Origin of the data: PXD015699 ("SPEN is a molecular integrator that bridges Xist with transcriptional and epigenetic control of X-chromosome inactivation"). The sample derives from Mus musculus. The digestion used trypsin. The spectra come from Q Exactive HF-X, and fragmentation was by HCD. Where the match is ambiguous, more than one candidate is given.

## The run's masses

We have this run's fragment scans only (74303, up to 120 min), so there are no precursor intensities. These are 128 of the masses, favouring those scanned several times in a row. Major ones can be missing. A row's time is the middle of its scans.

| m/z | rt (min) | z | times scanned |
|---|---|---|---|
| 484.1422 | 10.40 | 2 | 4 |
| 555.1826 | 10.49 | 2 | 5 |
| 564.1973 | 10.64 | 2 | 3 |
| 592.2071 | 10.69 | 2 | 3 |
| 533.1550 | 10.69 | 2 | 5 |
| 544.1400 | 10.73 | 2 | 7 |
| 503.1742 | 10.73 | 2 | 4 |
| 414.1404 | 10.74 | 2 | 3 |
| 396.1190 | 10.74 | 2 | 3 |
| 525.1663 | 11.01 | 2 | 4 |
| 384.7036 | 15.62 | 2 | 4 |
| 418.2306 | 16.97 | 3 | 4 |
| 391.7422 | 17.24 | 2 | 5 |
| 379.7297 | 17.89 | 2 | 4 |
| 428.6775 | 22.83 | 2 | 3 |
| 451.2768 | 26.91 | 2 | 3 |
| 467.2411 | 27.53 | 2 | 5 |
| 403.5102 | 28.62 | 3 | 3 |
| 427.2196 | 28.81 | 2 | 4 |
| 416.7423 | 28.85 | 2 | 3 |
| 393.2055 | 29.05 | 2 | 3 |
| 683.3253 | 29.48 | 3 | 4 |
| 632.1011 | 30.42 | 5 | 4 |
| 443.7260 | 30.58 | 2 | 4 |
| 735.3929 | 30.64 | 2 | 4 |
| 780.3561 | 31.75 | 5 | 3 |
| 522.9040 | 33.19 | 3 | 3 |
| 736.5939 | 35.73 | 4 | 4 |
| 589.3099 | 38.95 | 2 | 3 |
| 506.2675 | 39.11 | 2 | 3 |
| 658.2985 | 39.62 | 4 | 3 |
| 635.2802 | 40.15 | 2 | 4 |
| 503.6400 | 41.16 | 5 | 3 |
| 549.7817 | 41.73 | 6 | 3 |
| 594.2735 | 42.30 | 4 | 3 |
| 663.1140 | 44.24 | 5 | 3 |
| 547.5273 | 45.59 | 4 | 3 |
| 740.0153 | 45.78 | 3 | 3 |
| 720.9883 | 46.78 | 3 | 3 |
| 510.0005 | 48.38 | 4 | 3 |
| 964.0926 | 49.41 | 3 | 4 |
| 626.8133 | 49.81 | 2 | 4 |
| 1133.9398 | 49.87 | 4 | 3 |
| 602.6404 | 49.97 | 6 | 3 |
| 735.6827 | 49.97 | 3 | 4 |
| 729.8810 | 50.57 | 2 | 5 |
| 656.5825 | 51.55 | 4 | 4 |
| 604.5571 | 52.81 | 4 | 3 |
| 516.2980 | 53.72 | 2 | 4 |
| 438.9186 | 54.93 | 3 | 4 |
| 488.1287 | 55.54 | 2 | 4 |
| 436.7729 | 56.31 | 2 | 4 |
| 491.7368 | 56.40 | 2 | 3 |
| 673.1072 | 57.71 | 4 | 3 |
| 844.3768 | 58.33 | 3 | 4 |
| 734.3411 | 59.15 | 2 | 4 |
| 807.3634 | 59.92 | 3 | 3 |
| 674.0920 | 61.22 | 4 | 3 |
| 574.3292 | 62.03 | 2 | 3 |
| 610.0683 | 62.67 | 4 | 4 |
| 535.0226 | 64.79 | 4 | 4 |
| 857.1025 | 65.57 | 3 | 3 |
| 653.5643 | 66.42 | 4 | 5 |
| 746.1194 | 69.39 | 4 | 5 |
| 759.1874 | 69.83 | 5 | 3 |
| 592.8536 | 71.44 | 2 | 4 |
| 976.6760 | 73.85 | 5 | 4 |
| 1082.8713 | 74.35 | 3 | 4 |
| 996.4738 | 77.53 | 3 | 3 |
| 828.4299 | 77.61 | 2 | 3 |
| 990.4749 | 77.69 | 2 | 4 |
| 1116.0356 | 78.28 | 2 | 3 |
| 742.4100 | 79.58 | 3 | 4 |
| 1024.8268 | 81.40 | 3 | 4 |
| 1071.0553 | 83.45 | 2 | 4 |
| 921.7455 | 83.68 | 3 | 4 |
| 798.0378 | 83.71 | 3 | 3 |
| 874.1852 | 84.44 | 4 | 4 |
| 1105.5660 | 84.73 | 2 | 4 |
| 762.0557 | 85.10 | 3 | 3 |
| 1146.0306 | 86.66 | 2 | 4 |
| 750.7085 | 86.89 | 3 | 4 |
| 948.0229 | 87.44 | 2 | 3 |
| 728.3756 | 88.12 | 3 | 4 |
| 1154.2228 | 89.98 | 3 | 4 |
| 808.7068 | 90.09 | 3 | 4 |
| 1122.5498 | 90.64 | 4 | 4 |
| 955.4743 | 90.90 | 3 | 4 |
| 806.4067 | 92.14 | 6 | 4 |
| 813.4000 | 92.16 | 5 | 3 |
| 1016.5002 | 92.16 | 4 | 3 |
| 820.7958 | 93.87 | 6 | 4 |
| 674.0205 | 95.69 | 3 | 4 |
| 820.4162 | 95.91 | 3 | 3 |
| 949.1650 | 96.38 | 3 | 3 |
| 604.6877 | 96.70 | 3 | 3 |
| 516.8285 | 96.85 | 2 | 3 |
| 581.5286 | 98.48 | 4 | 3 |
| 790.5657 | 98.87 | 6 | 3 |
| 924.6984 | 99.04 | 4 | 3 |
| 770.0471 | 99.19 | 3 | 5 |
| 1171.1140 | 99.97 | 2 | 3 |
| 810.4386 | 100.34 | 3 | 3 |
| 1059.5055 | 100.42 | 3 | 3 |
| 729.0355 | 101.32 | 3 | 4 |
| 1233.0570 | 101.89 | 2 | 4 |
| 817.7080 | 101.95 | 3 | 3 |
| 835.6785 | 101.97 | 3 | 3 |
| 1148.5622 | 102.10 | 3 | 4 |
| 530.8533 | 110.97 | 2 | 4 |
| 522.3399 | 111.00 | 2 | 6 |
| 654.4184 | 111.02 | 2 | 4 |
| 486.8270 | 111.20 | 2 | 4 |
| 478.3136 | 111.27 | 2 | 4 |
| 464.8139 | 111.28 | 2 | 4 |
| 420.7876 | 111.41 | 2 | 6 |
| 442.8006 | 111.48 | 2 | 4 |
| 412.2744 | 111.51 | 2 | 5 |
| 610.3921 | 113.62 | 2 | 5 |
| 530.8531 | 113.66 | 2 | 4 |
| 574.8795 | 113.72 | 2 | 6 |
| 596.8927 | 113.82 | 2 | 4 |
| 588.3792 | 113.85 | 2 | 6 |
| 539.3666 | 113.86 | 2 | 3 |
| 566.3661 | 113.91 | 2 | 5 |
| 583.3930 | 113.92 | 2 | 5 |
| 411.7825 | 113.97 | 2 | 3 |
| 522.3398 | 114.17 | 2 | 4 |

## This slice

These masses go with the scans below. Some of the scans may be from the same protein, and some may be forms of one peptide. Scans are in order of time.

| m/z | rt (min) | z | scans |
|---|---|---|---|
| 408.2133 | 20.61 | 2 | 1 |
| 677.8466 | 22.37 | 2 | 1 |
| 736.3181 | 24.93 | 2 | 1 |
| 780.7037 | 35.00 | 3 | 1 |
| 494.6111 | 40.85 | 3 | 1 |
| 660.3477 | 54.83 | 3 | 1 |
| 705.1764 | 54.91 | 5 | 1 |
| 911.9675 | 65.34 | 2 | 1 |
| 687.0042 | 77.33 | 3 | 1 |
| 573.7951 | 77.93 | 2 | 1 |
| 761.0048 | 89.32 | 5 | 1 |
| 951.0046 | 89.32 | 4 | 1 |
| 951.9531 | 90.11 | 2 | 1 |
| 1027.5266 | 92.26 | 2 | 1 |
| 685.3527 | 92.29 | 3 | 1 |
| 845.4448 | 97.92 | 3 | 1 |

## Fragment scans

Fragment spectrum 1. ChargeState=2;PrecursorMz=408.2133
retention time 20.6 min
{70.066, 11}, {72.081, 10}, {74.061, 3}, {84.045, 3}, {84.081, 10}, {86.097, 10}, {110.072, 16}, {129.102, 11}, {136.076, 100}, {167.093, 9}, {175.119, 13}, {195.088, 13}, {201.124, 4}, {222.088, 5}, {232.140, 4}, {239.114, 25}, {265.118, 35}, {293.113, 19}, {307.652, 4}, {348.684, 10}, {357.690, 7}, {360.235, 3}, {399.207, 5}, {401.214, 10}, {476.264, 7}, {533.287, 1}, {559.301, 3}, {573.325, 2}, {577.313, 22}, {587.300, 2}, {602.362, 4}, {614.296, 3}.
Peaks accounted for:
y_1 +R	175.119
y_2 +G	232.140
y_4 +ML	476.264
y_5 +T	577.313
y_6^2+ +H	357.690
b_2 +TH	239.114
y_5-18	559.301
y_6-18^2+	348.684
a_1	74.061
precursor-18^2+	399.207
imm. L/I	86.097
imm. H	110.072
Top candidate: THTMLGR (secure, 99%)
From: Kinesin-like protein KIF18B (Kif18b, Q6PFD6)

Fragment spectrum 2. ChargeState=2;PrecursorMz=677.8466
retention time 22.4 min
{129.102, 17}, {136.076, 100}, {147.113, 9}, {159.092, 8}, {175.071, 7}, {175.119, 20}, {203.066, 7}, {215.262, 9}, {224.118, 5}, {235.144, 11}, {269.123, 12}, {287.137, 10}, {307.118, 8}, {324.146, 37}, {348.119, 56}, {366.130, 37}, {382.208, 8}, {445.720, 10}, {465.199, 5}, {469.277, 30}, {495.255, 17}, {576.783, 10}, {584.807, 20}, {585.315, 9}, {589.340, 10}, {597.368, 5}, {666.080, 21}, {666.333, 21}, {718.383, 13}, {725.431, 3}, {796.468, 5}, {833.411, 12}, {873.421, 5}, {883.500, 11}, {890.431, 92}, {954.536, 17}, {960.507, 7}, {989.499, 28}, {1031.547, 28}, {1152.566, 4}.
Peaks accounted for:
y_1 +K	147.113
y_8	960.507
y_9 +A	1031.547
y_10^2+ +H	584.807
b_2 +WH	324.146
y_1-18	129.102
imm. W	159.092
Top candidate: WHALSREEQAK (probable, 90%)
From: Lymphoid enhancer-binding factor 1 (Lef1, P27782) (or a close relative)

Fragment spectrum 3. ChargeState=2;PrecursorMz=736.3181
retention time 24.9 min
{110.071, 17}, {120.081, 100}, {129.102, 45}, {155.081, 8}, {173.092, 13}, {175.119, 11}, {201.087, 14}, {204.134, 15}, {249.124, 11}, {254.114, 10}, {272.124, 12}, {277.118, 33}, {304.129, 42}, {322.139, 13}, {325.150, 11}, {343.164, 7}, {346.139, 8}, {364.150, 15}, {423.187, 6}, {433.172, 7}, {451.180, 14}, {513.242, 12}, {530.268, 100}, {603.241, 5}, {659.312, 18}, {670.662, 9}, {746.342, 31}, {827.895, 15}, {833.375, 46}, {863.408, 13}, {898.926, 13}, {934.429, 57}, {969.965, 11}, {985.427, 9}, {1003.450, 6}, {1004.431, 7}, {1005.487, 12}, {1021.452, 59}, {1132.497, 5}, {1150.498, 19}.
Peaks accounted for:
y_5	530.268
y_6 +E	659.312
y_7 +S	746.342
y_8 +S	833.375
y_9 +T	934.429
y_10 +S	1021.452
y_11 +E	1150.498
b_3 +SSF	322.139
b_4 +E	451.180
y_5-17	513.242
y_10-18	1003.450
y_10-17	1004.431
y_11-18	1132.497
b_3-18	304.129
b_4-18	433.172
a_4	423.187
int FE-28	249.124
int FE	277.118
int SFE-18	346.139
int SFE	364.150
imm. F	120.081
Top candidate: SSFESTSSEPSGRN (secure, 99%)
From: Methylated-DNA--protein-cysteine methyltransferase (Mgmt, P26187)

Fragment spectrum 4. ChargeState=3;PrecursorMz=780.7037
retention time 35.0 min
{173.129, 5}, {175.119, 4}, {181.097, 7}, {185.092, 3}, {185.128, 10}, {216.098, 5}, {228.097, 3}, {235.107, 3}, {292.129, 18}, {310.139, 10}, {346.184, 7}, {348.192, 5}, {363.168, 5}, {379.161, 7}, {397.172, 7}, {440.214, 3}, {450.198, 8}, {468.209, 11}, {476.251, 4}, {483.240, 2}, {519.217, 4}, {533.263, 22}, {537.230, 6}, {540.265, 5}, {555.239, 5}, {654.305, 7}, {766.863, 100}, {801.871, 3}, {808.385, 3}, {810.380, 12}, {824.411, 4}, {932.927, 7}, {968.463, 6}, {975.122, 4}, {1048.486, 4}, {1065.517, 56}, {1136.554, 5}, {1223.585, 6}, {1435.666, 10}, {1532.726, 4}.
Peaks accounted for:
y_1 +R	175.119
y_4 +GGG	346.184
y_5 +H	483.240
y_6 +G	540.265
y_7 +N	654.305
y_9 +VA	824.411
y_11 +GS	968.463
y_12 +P	1065.517
y_12^2+	533.263
y_13 +A	1136.554
y_14 +S	1223.585
y_16 +PD	1435.666
y_17 +P	1532.726
y_17^2+	766.863
y_18^2+ +S	810.380
y_21^2+ +SSA	932.927
b_2 +IA	185.128
b_3 +Y	348.192
b_4 +Q	476.251
b_8	808.385
y_12-17	1048.486
y_18-17^2+	801.871
int SP	185.092
int QS	216.098
int AY	235.107
int YQ	292.129
int PPD	310.139
int AYQ	363.168
int YQS	379.161
int SPPD	397.172
int AYQS	450.198
int PPDSA	468.209
Top candidate: IAYQSSASPPDSAPGSVANGHGGGR (secure, 99%)
From: Ubiquitin-associated protein 2 (Ubap2, Q91VX2)

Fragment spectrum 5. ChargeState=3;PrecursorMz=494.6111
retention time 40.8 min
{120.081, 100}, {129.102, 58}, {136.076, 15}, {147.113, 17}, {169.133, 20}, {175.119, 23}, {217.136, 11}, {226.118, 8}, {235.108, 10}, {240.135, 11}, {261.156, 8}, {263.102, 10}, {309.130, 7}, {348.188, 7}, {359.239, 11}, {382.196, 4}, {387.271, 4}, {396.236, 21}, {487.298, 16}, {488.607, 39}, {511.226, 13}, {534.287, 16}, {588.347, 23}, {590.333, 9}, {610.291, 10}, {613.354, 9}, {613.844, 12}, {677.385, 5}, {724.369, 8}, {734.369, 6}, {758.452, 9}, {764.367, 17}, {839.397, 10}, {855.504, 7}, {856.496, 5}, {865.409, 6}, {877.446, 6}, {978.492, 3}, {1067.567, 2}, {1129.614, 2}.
Peaks accounted for:
y_1 +R	175.119
y_3 +AL	359.239
y_4 +Q	487.298
y_5 +T	588.347
y_7 +GL	758.452
y_8 +P	855.504
y_11^2+ +DRV	613.354
y_12^2+ +Q	677.385
b_6	724.369
b_4-17	511.226
b_5-17	610.291
b_7-17	764.367
b_7-18^2+	382.196
b_8-17	877.446
b_9-17	978.492
precursor-18^3+	488.607
Top candidate: QQDRVPGLTQALR (secure, 99%)
From: Kinesin-like protein KIF18B (Kif18b, Q6PFD6)

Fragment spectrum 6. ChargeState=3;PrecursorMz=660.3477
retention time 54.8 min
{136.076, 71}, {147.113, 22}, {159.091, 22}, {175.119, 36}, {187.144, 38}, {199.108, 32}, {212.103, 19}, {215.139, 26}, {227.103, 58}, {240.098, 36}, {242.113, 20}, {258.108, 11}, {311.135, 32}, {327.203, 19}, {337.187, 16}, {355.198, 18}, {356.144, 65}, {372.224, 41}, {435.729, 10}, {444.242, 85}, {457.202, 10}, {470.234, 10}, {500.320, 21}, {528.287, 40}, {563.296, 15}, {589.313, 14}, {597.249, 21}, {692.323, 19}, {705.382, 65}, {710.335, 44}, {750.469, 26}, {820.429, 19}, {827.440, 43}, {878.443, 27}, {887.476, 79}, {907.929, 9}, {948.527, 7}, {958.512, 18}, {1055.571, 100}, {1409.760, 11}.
Peaks accounted for:
y_1 +R	175.119
y_4 +EMK	563.296
y_7 +PNL	887.476
y_7^2+	444.242
y_8 +A	958.512
y_9 +P	1055.571
y_9^2+	528.287
y_13	1409.760
y_13^2+	705.382
b_2 +LT	215.139
y_7-17^2+	435.729
a_2	187.144
int TP	199.108
int PN	212.103
int PE	227.103
int PGS	242.113
int PGSL	355.198
int PEE	356.144
int PEEPGS	597.249
Top candidate: LTPEEPGSLPAPNLEMKR (probable, 90%)
From: Kinesin-like protein KIF18B (Kif18b, Q6PFD6)

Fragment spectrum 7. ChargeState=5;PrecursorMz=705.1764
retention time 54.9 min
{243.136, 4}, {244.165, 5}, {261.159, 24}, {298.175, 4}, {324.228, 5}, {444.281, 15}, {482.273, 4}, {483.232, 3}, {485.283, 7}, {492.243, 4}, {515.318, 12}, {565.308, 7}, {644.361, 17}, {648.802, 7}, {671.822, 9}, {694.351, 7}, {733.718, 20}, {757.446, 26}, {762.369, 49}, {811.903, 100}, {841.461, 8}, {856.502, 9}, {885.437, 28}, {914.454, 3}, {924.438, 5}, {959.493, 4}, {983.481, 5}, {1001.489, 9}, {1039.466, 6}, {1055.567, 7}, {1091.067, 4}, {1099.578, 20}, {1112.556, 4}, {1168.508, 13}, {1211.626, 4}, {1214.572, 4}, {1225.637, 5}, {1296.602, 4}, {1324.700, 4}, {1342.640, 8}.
Peaks accounted for:
y_4	444.281
y_5 +A	515.318
y_6 +E	644.361
y_7 +L	757.446
y_21^2+	1099.578
b_10	914.454
b_11 +S	1001.489
b_13 +PL	1211.626
b_14 +L	1324.700
y_21-17^2+	1091.067
b_11-18	983.481
b_11-18^2+	492.243
int SPL	298.175
int PLL	324.228
Top candidate: VGSEKPGATSSPLLPPDHTPKPSGAEQVLEAPLSK (probable, 90%)
From: E3 ubiquitin-protein ligase ZNF598 (Znf598, Q80YR4)

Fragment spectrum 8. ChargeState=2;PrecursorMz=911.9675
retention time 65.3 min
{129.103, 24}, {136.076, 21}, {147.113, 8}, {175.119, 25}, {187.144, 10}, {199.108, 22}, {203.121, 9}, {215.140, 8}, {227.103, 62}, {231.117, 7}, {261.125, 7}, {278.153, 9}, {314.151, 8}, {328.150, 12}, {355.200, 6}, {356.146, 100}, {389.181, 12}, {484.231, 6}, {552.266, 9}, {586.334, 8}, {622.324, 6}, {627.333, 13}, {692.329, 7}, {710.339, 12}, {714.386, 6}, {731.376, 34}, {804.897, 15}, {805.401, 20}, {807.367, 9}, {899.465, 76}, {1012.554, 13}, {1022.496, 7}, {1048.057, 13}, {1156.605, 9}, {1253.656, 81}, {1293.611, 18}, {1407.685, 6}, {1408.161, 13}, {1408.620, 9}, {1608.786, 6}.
Against scan 6, the neutral mass is about 156.10 Da lighter. Recurring here: that scan's b_2. Moved by the same mass, divided by the ion's charge: that scan's y_7 to 731.376 (y_6 here), y_9 to 899.465 (y_8 here), y_13 to 1253.656 (y_12 here), y_13^2+ to 627.333 (y_12^2+ here).
Peaks accounted for:
y_1 +K	147.113
y_2 +M	278.153
y_6	731.376
y_8 +PA	899.465
y_9 +L	1012.554
y_11 +GS	1156.605
y_12 +P	1253.656
y_12^2+	627.333
y_15 +PEE	1608.786
y_15^2+	804.897
b_2 +LT	215.140
y_1-18	129.103
y_2-17	261.125
y_3-18	389.181
b_5-18	552.266
a_2	187.144
int TP	199.108
int PE	227.103
int TPE	328.150
int PGSL	355.200
int PEE	356.146
int PAPNLE	622.324
y_15^2+ isotope	805.401
Top candidate: LTPEEPGSLPAPNLEMK (secure, 99%)
From: Kinesin-like protein KIF18B (Kif18b, Q6PFD6)

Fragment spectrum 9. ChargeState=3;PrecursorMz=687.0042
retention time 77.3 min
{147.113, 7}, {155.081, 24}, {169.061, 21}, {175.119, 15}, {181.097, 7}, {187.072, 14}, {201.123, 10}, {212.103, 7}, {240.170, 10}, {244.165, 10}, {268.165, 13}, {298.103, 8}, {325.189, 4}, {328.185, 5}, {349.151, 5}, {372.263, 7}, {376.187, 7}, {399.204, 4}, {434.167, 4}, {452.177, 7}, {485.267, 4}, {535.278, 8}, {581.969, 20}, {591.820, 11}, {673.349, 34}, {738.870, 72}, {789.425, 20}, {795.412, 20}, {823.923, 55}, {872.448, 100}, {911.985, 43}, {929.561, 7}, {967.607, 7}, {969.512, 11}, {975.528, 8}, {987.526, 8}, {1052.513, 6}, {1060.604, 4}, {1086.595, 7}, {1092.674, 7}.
Peaks accounted for:
y_1 +R	175.119
y_8^2+	535.278
y_9^2+ +L	591.820
y_10^2+ +Y	673.349
y_11^2+ +M	738.870
y_12^2+ +I	795.412
y_13^2+ +G	823.923
y_14^2+ +P	872.448
y_14^3+	581.969
b_2 +EG	187.072
y_8-17	1052.513
b_2-18	169.061
b_3-18	298.103
b_5-18	452.177
int PG	155.081
int PGI	268.165
int PGIM	399.204
Top candidate: EGEPGIMYLTTMELYRR (secure, 99%)
From: Kinesin-like protein KIF18B (Kif18b, Q6PFD6)

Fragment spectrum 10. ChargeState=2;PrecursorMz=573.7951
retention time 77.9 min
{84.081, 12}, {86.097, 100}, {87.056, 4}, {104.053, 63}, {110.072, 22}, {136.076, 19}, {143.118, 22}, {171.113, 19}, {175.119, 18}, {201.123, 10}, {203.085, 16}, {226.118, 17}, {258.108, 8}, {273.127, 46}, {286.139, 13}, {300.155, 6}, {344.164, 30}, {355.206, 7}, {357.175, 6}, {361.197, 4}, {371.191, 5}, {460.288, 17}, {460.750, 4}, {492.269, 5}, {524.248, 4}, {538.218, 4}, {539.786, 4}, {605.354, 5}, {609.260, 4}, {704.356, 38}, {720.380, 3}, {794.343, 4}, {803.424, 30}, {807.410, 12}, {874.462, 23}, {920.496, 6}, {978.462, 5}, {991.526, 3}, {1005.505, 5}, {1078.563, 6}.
Peaks accounted for:
y_1 +R	175.119
y_4 +SVV	460.288
y_6 +ED	704.356
y_7 +V	803.424
y_8 +A	874.462
y_9 +M	1005.505
b_2 +[Acetyl]-VM	273.127
b_3 +A	344.164
int MA	203.085
int AVE	300.155
imm. M	104.053
Top candidate: [Acetyl]-VMAVEDSVVR (secure, 99%)
From: Kinesin-like protein KIF18B (Kif18b, Q6PFD6)
Probable co-eluting peptide: VADALANAAGHLDDLPGALSALSDLHAHK (5+, m/z 573.50): b_2 171.113, b_3 286.139, y_3 355.206, b_4 357.175, y_4 492.269, y_5 605.354, y_6 720.380, y_7 807.410, y_8 920.496, y_9 991.526, y_10 1078.563

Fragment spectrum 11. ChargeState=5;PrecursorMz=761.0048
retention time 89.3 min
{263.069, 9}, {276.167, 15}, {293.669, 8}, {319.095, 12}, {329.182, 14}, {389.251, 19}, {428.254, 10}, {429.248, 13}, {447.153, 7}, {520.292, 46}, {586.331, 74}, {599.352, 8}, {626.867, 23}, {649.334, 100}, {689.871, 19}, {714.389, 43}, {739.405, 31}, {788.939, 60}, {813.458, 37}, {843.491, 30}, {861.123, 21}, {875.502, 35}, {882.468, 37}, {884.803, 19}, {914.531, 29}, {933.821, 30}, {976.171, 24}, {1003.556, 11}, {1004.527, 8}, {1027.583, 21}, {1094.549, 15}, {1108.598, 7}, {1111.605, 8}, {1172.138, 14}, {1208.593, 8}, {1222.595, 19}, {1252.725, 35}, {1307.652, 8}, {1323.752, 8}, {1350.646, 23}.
Peaks accounted for:
y_2 +TR	276.167
y_3 +L	389.251
y_4 +M	520.292
y_5 +E	649.334
y_7 +LL	875.502
y_8 +Q	1003.556
b_8	882.468
b_10 +PD	1094.549
b_13^2+ +KGV	689.871
b_14^2+ +V	739.405
b_15^2+ +V	788.939
b_22^2+	1172.138
b_28^3+	976.171
y_7-18^2+	429.248
Top candidate: GPLTIREDPDKGVVVPGLSFHQPASAEQLLEMLTR (probable, 90%)
From: Kinesin-like protein KIF18B (Kif18b, Q6PFD6)

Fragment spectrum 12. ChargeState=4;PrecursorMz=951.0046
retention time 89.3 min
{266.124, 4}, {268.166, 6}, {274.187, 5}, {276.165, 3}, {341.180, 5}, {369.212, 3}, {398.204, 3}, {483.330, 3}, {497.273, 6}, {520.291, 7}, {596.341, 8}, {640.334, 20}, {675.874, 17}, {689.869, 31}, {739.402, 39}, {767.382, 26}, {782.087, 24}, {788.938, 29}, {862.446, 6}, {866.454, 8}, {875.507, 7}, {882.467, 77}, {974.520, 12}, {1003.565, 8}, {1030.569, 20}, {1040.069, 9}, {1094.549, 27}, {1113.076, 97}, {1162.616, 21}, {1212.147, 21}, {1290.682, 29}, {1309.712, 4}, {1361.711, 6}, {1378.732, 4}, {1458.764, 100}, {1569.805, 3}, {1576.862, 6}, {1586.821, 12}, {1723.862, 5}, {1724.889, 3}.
The same neutral mass as scan 11, at another charge and at about the same time. Shared peaks include that scan's b_10, b_13^2+, b_14^2+, b_15^2+, y_2, y_4, y_7 and y_8.
Peaks accounted for:
y_2 +TR	276.165
y_4 +ML	520.291
y_7 +LLE	875.507
y_8 +Q	1003.565
y_11 +SAE	1290.682
y_12 +A	1361.711
y_13 +P	1458.764
y_14 +Q	1586.821
y_15 +H	1723.862
y_15^2+	862.446
y_20^2+	1113.076
y_21^2+ +V	1162.616
y_22^2+ +V	1212.147
b_3 +GPL	268.166
b_4 +T	369.212
b_8	882.467
b_10 +PD	1094.549
b_12^2+ +KG	640.334
b_13 +V	1378.732
b_13^2+	689.869
b_14^2+ +V	739.402
b_15 +V	1576.862
b_15^2+	788.938
y_14-17	1569.805
b_20-18^2+	1030.569
int HQ	266.124
int PDK	341.180
int PDKG	398.204
int PDKGV	497.273
int PDKGVV	596.341
Top candidate: GPLTIREDPDKGVVVPGLSFHQPASAEQLLEMLTR (secure, 99%)
From: Kinesin-like protein KIF18B (Kif18b, Q6PFD6)

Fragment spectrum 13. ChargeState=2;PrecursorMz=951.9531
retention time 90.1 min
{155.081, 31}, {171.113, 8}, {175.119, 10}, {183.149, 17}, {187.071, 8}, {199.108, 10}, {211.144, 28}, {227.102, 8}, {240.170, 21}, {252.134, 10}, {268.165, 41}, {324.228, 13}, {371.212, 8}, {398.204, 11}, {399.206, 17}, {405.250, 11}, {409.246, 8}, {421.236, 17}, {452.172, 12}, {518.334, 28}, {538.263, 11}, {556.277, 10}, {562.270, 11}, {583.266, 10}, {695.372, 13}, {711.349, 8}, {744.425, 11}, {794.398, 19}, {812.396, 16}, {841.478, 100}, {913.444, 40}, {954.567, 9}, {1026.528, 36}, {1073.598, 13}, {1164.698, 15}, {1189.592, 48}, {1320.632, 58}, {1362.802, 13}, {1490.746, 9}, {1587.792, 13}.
Against scan 9, this peptide measures about 156.10 Da lighter. Recurring here: scan 9's b_2 and y_1. Shifted by that mass, divided by the ion's charge: scan 9's y_14^2+ to 794.398 (y_13^2+ here).
Peaks accounted for:
y_1 +R	175.119
y_5	711.349
y_6 +T	812.396
y_7 +T	913.444
y_8 +L	1026.528
y_9 +Y	1189.592
y_10 +M	1320.632
y_12 +GI	1490.746
y_13 +P	1587.792
y_13^2+	794.398
b_2 +EG	187.071
b_6	583.266
int PGI	268.165
int PGIM	399.206
int PGIMY	562.270
Top candidate: EGEPGIMYLTTMELYR (secure, 99%)
From: Kinesin-like protein KIF18B (Kif18b, Q6PFD6)

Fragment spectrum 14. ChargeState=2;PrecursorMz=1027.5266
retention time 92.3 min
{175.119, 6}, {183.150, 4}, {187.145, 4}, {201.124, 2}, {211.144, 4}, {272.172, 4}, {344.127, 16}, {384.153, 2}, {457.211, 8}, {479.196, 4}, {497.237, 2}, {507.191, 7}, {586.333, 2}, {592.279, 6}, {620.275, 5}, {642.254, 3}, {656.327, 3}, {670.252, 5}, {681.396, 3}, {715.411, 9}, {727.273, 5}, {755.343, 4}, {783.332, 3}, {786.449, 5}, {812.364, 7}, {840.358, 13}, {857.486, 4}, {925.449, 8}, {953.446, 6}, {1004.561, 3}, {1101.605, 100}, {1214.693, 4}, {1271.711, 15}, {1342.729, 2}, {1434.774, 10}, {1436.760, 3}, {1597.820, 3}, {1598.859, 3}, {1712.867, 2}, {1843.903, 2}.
Peaks accounted for:
y_1 +R	175.119
y_7	715.411
y_8 +A	786.449
y_9 +A	857.486
y_10 +F	1004.561
y_11 +P	1101.605
y_12 +I	1214.693
y_13 +G	1271.711
y_14 +Y	1434.774
y_16 +DY	1712.867
y_17 +M	1843.903
b_2 +LP	211.144
b_4 +MD	457.211
b_5 +Y	620.275
b_6 +Y	783.332
b_7 +G	840.358
b_8 +I	953.446
a_2	183.150
a_5	592.279
a_6	755.343
a_7	812.364
a_8	925.449
int PMD	344.127
int YYG	384.153
int YYGI	497.237
int PMDY	507.191
int PMDYY	670.252
int PMDYYG	727.273
Top candidate: LPMDYYGIPFAAPTALASR (secure, 99%)
From: Ubiquitin-associated protein 2 (Ubap2, Q91VX2)

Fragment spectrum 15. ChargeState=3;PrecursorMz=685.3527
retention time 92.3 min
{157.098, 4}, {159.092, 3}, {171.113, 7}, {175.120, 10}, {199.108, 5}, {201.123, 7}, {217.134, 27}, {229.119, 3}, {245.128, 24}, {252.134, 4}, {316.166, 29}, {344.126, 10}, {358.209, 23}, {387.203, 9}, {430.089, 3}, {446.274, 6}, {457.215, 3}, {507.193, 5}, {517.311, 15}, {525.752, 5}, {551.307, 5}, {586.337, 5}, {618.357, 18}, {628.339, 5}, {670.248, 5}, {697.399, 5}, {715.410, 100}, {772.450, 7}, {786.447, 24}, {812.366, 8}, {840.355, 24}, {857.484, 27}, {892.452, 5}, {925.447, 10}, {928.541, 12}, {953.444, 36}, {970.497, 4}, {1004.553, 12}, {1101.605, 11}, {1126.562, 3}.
Same neutral mass as scan 14, at another charge and at about the same time. Recurring here: scan 14's b_7, b_8, y_1, y_7, y_8, y_9, y_10 and y_11.
Peaks accounted for:
y_1 +R	175.120
y_4 +LAS	446.274
y_5 +A	517.311
y_6 +T	618.357
y_7 +P	715.410
y_7^2+	358.209
y_8 +A	786.447
y_9 +A	857.484
y_10 +F	1004.553
y_11 +P	1101.605
y_11^2+	551.307
b_4	457.215
b_7 +YYG	840.355
b_8 +I	953.444
y_3-17	316.166
y_7-18	697.399
a_7	812.366
a_8	925.447
int GI	171.113
int PT	199.108
int PF-28	217.134
int PF	245.128
int PMD	344.126
int PFAA	387.203
int PMDY	507.193
Top candidate: LPMDYYGIPFAAPTALASR (secure, 99%)
From: Ubiquitin-associated protein 2 (Ubap2, Q91VX2)

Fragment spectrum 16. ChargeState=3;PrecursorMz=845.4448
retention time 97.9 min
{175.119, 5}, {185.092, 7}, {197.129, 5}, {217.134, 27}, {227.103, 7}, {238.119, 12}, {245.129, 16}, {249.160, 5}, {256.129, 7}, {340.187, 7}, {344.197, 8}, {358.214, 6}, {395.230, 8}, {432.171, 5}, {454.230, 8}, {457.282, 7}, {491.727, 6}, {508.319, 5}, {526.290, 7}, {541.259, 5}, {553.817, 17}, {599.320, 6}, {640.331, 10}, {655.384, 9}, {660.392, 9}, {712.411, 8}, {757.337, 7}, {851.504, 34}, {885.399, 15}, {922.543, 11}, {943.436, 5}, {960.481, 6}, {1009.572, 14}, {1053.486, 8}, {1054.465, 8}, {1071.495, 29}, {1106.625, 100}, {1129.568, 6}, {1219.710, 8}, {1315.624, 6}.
Peaks accounted for:
y_3 +FTK	395.230
y_4 +I	508.319
y_5 +F	655.384
y_7 +PV	851.504
y_8 +A	922.543
y_9 +S	1009.572
y_10 +P	1106.625
y_10^2+	553.817
y_11 +L	1219.710
b_5	526.290
b_6 +N	640.331
b_9 +STD	943.436
b_10 +Q	1071.495
b_12 +PF	1315.624
b_10-18	1053.486
b_10-17	1054.465
int SP	185.092
int PV	197.129
int PF-28	217.134
int PE	227.103
int PSA-18	238.119
int PF	245.129
int PSA	256.129
int PEL	340.187
int PVF	344.197
int PFL	358.214
int STDQ	432.171
int PELN	454.230
int PVFI	457.282
int PELNS	541.259
int PSAPVF	599.320
Top candidate: VSPELNSTDQPFLPSAPVFIFTK (secure, 99%)
From: Kinesin-like protein KIF18B (Kif18b, Q6PFD6)

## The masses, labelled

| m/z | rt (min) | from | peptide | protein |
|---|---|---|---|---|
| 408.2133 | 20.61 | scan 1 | THTMLGR | Kif18b |
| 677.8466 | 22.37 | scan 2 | WHALSREEQAK | Lef1 (or a close relative) |
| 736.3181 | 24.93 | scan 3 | SSFESTSSEPSGRN | Mgmt |
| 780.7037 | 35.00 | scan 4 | IAYQSSASPPDSAPGSVANGHGGGR | Ubap2 |
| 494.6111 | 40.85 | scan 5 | QQDRVPGLTQALR | Kif18b |
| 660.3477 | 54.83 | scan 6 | LTPEEPGSLPAPNLEMKR | Kif18b |
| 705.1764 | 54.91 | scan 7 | VGSEKPGATSSPLLPPDHTPKPSGAEQVLEAPLSK | Znf598 |
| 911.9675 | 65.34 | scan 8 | LTPEEPGSLPAPNLEMK | Kif18b |
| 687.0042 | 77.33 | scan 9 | EGEPGIMYLTTMELYRR | Kif18b |
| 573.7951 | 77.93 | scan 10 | [Acetyl]-VMAVEDSVVR | Kif18b |
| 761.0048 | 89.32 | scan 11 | GPLTIREDPDKGVVVPGLSFHQPASAEQLLEMLTR | Kif18b |
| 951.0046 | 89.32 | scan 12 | GPLTIREDPDKGVVVPGLSFHQPASAEQLLEMLTR | Kif18b |
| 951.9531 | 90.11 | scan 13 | EGEPGIMYLTTMELYR | Kif18b |
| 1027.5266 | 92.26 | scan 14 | LPMDYYGIPFAAPTALASR | Ubap2 |
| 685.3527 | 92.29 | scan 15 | LPMDYYGIPFAAPTALASR | Ubap2 |
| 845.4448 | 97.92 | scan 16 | VSPELNSTDQPFLPSAPVFIFTK | Kif18b |

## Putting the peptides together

- Scans 1, 5, 6, 8, 9, 10, 11, 12, 13 and 16: 9 peptides of Kinesin-like protein KIF18B (Kif18b, Q6PFD6). These scans cover residues 2-11, 118-141, 173-207, 236-248, 627-644 and 740-762 of its 834 residues.
- Scans 4, 14 and 15: 2 peptides of Ubiquitin-associated protein 2 (Ubap2, Q91VX2). These scans cover residues 627-651 and 849-867 of its 1132 residues.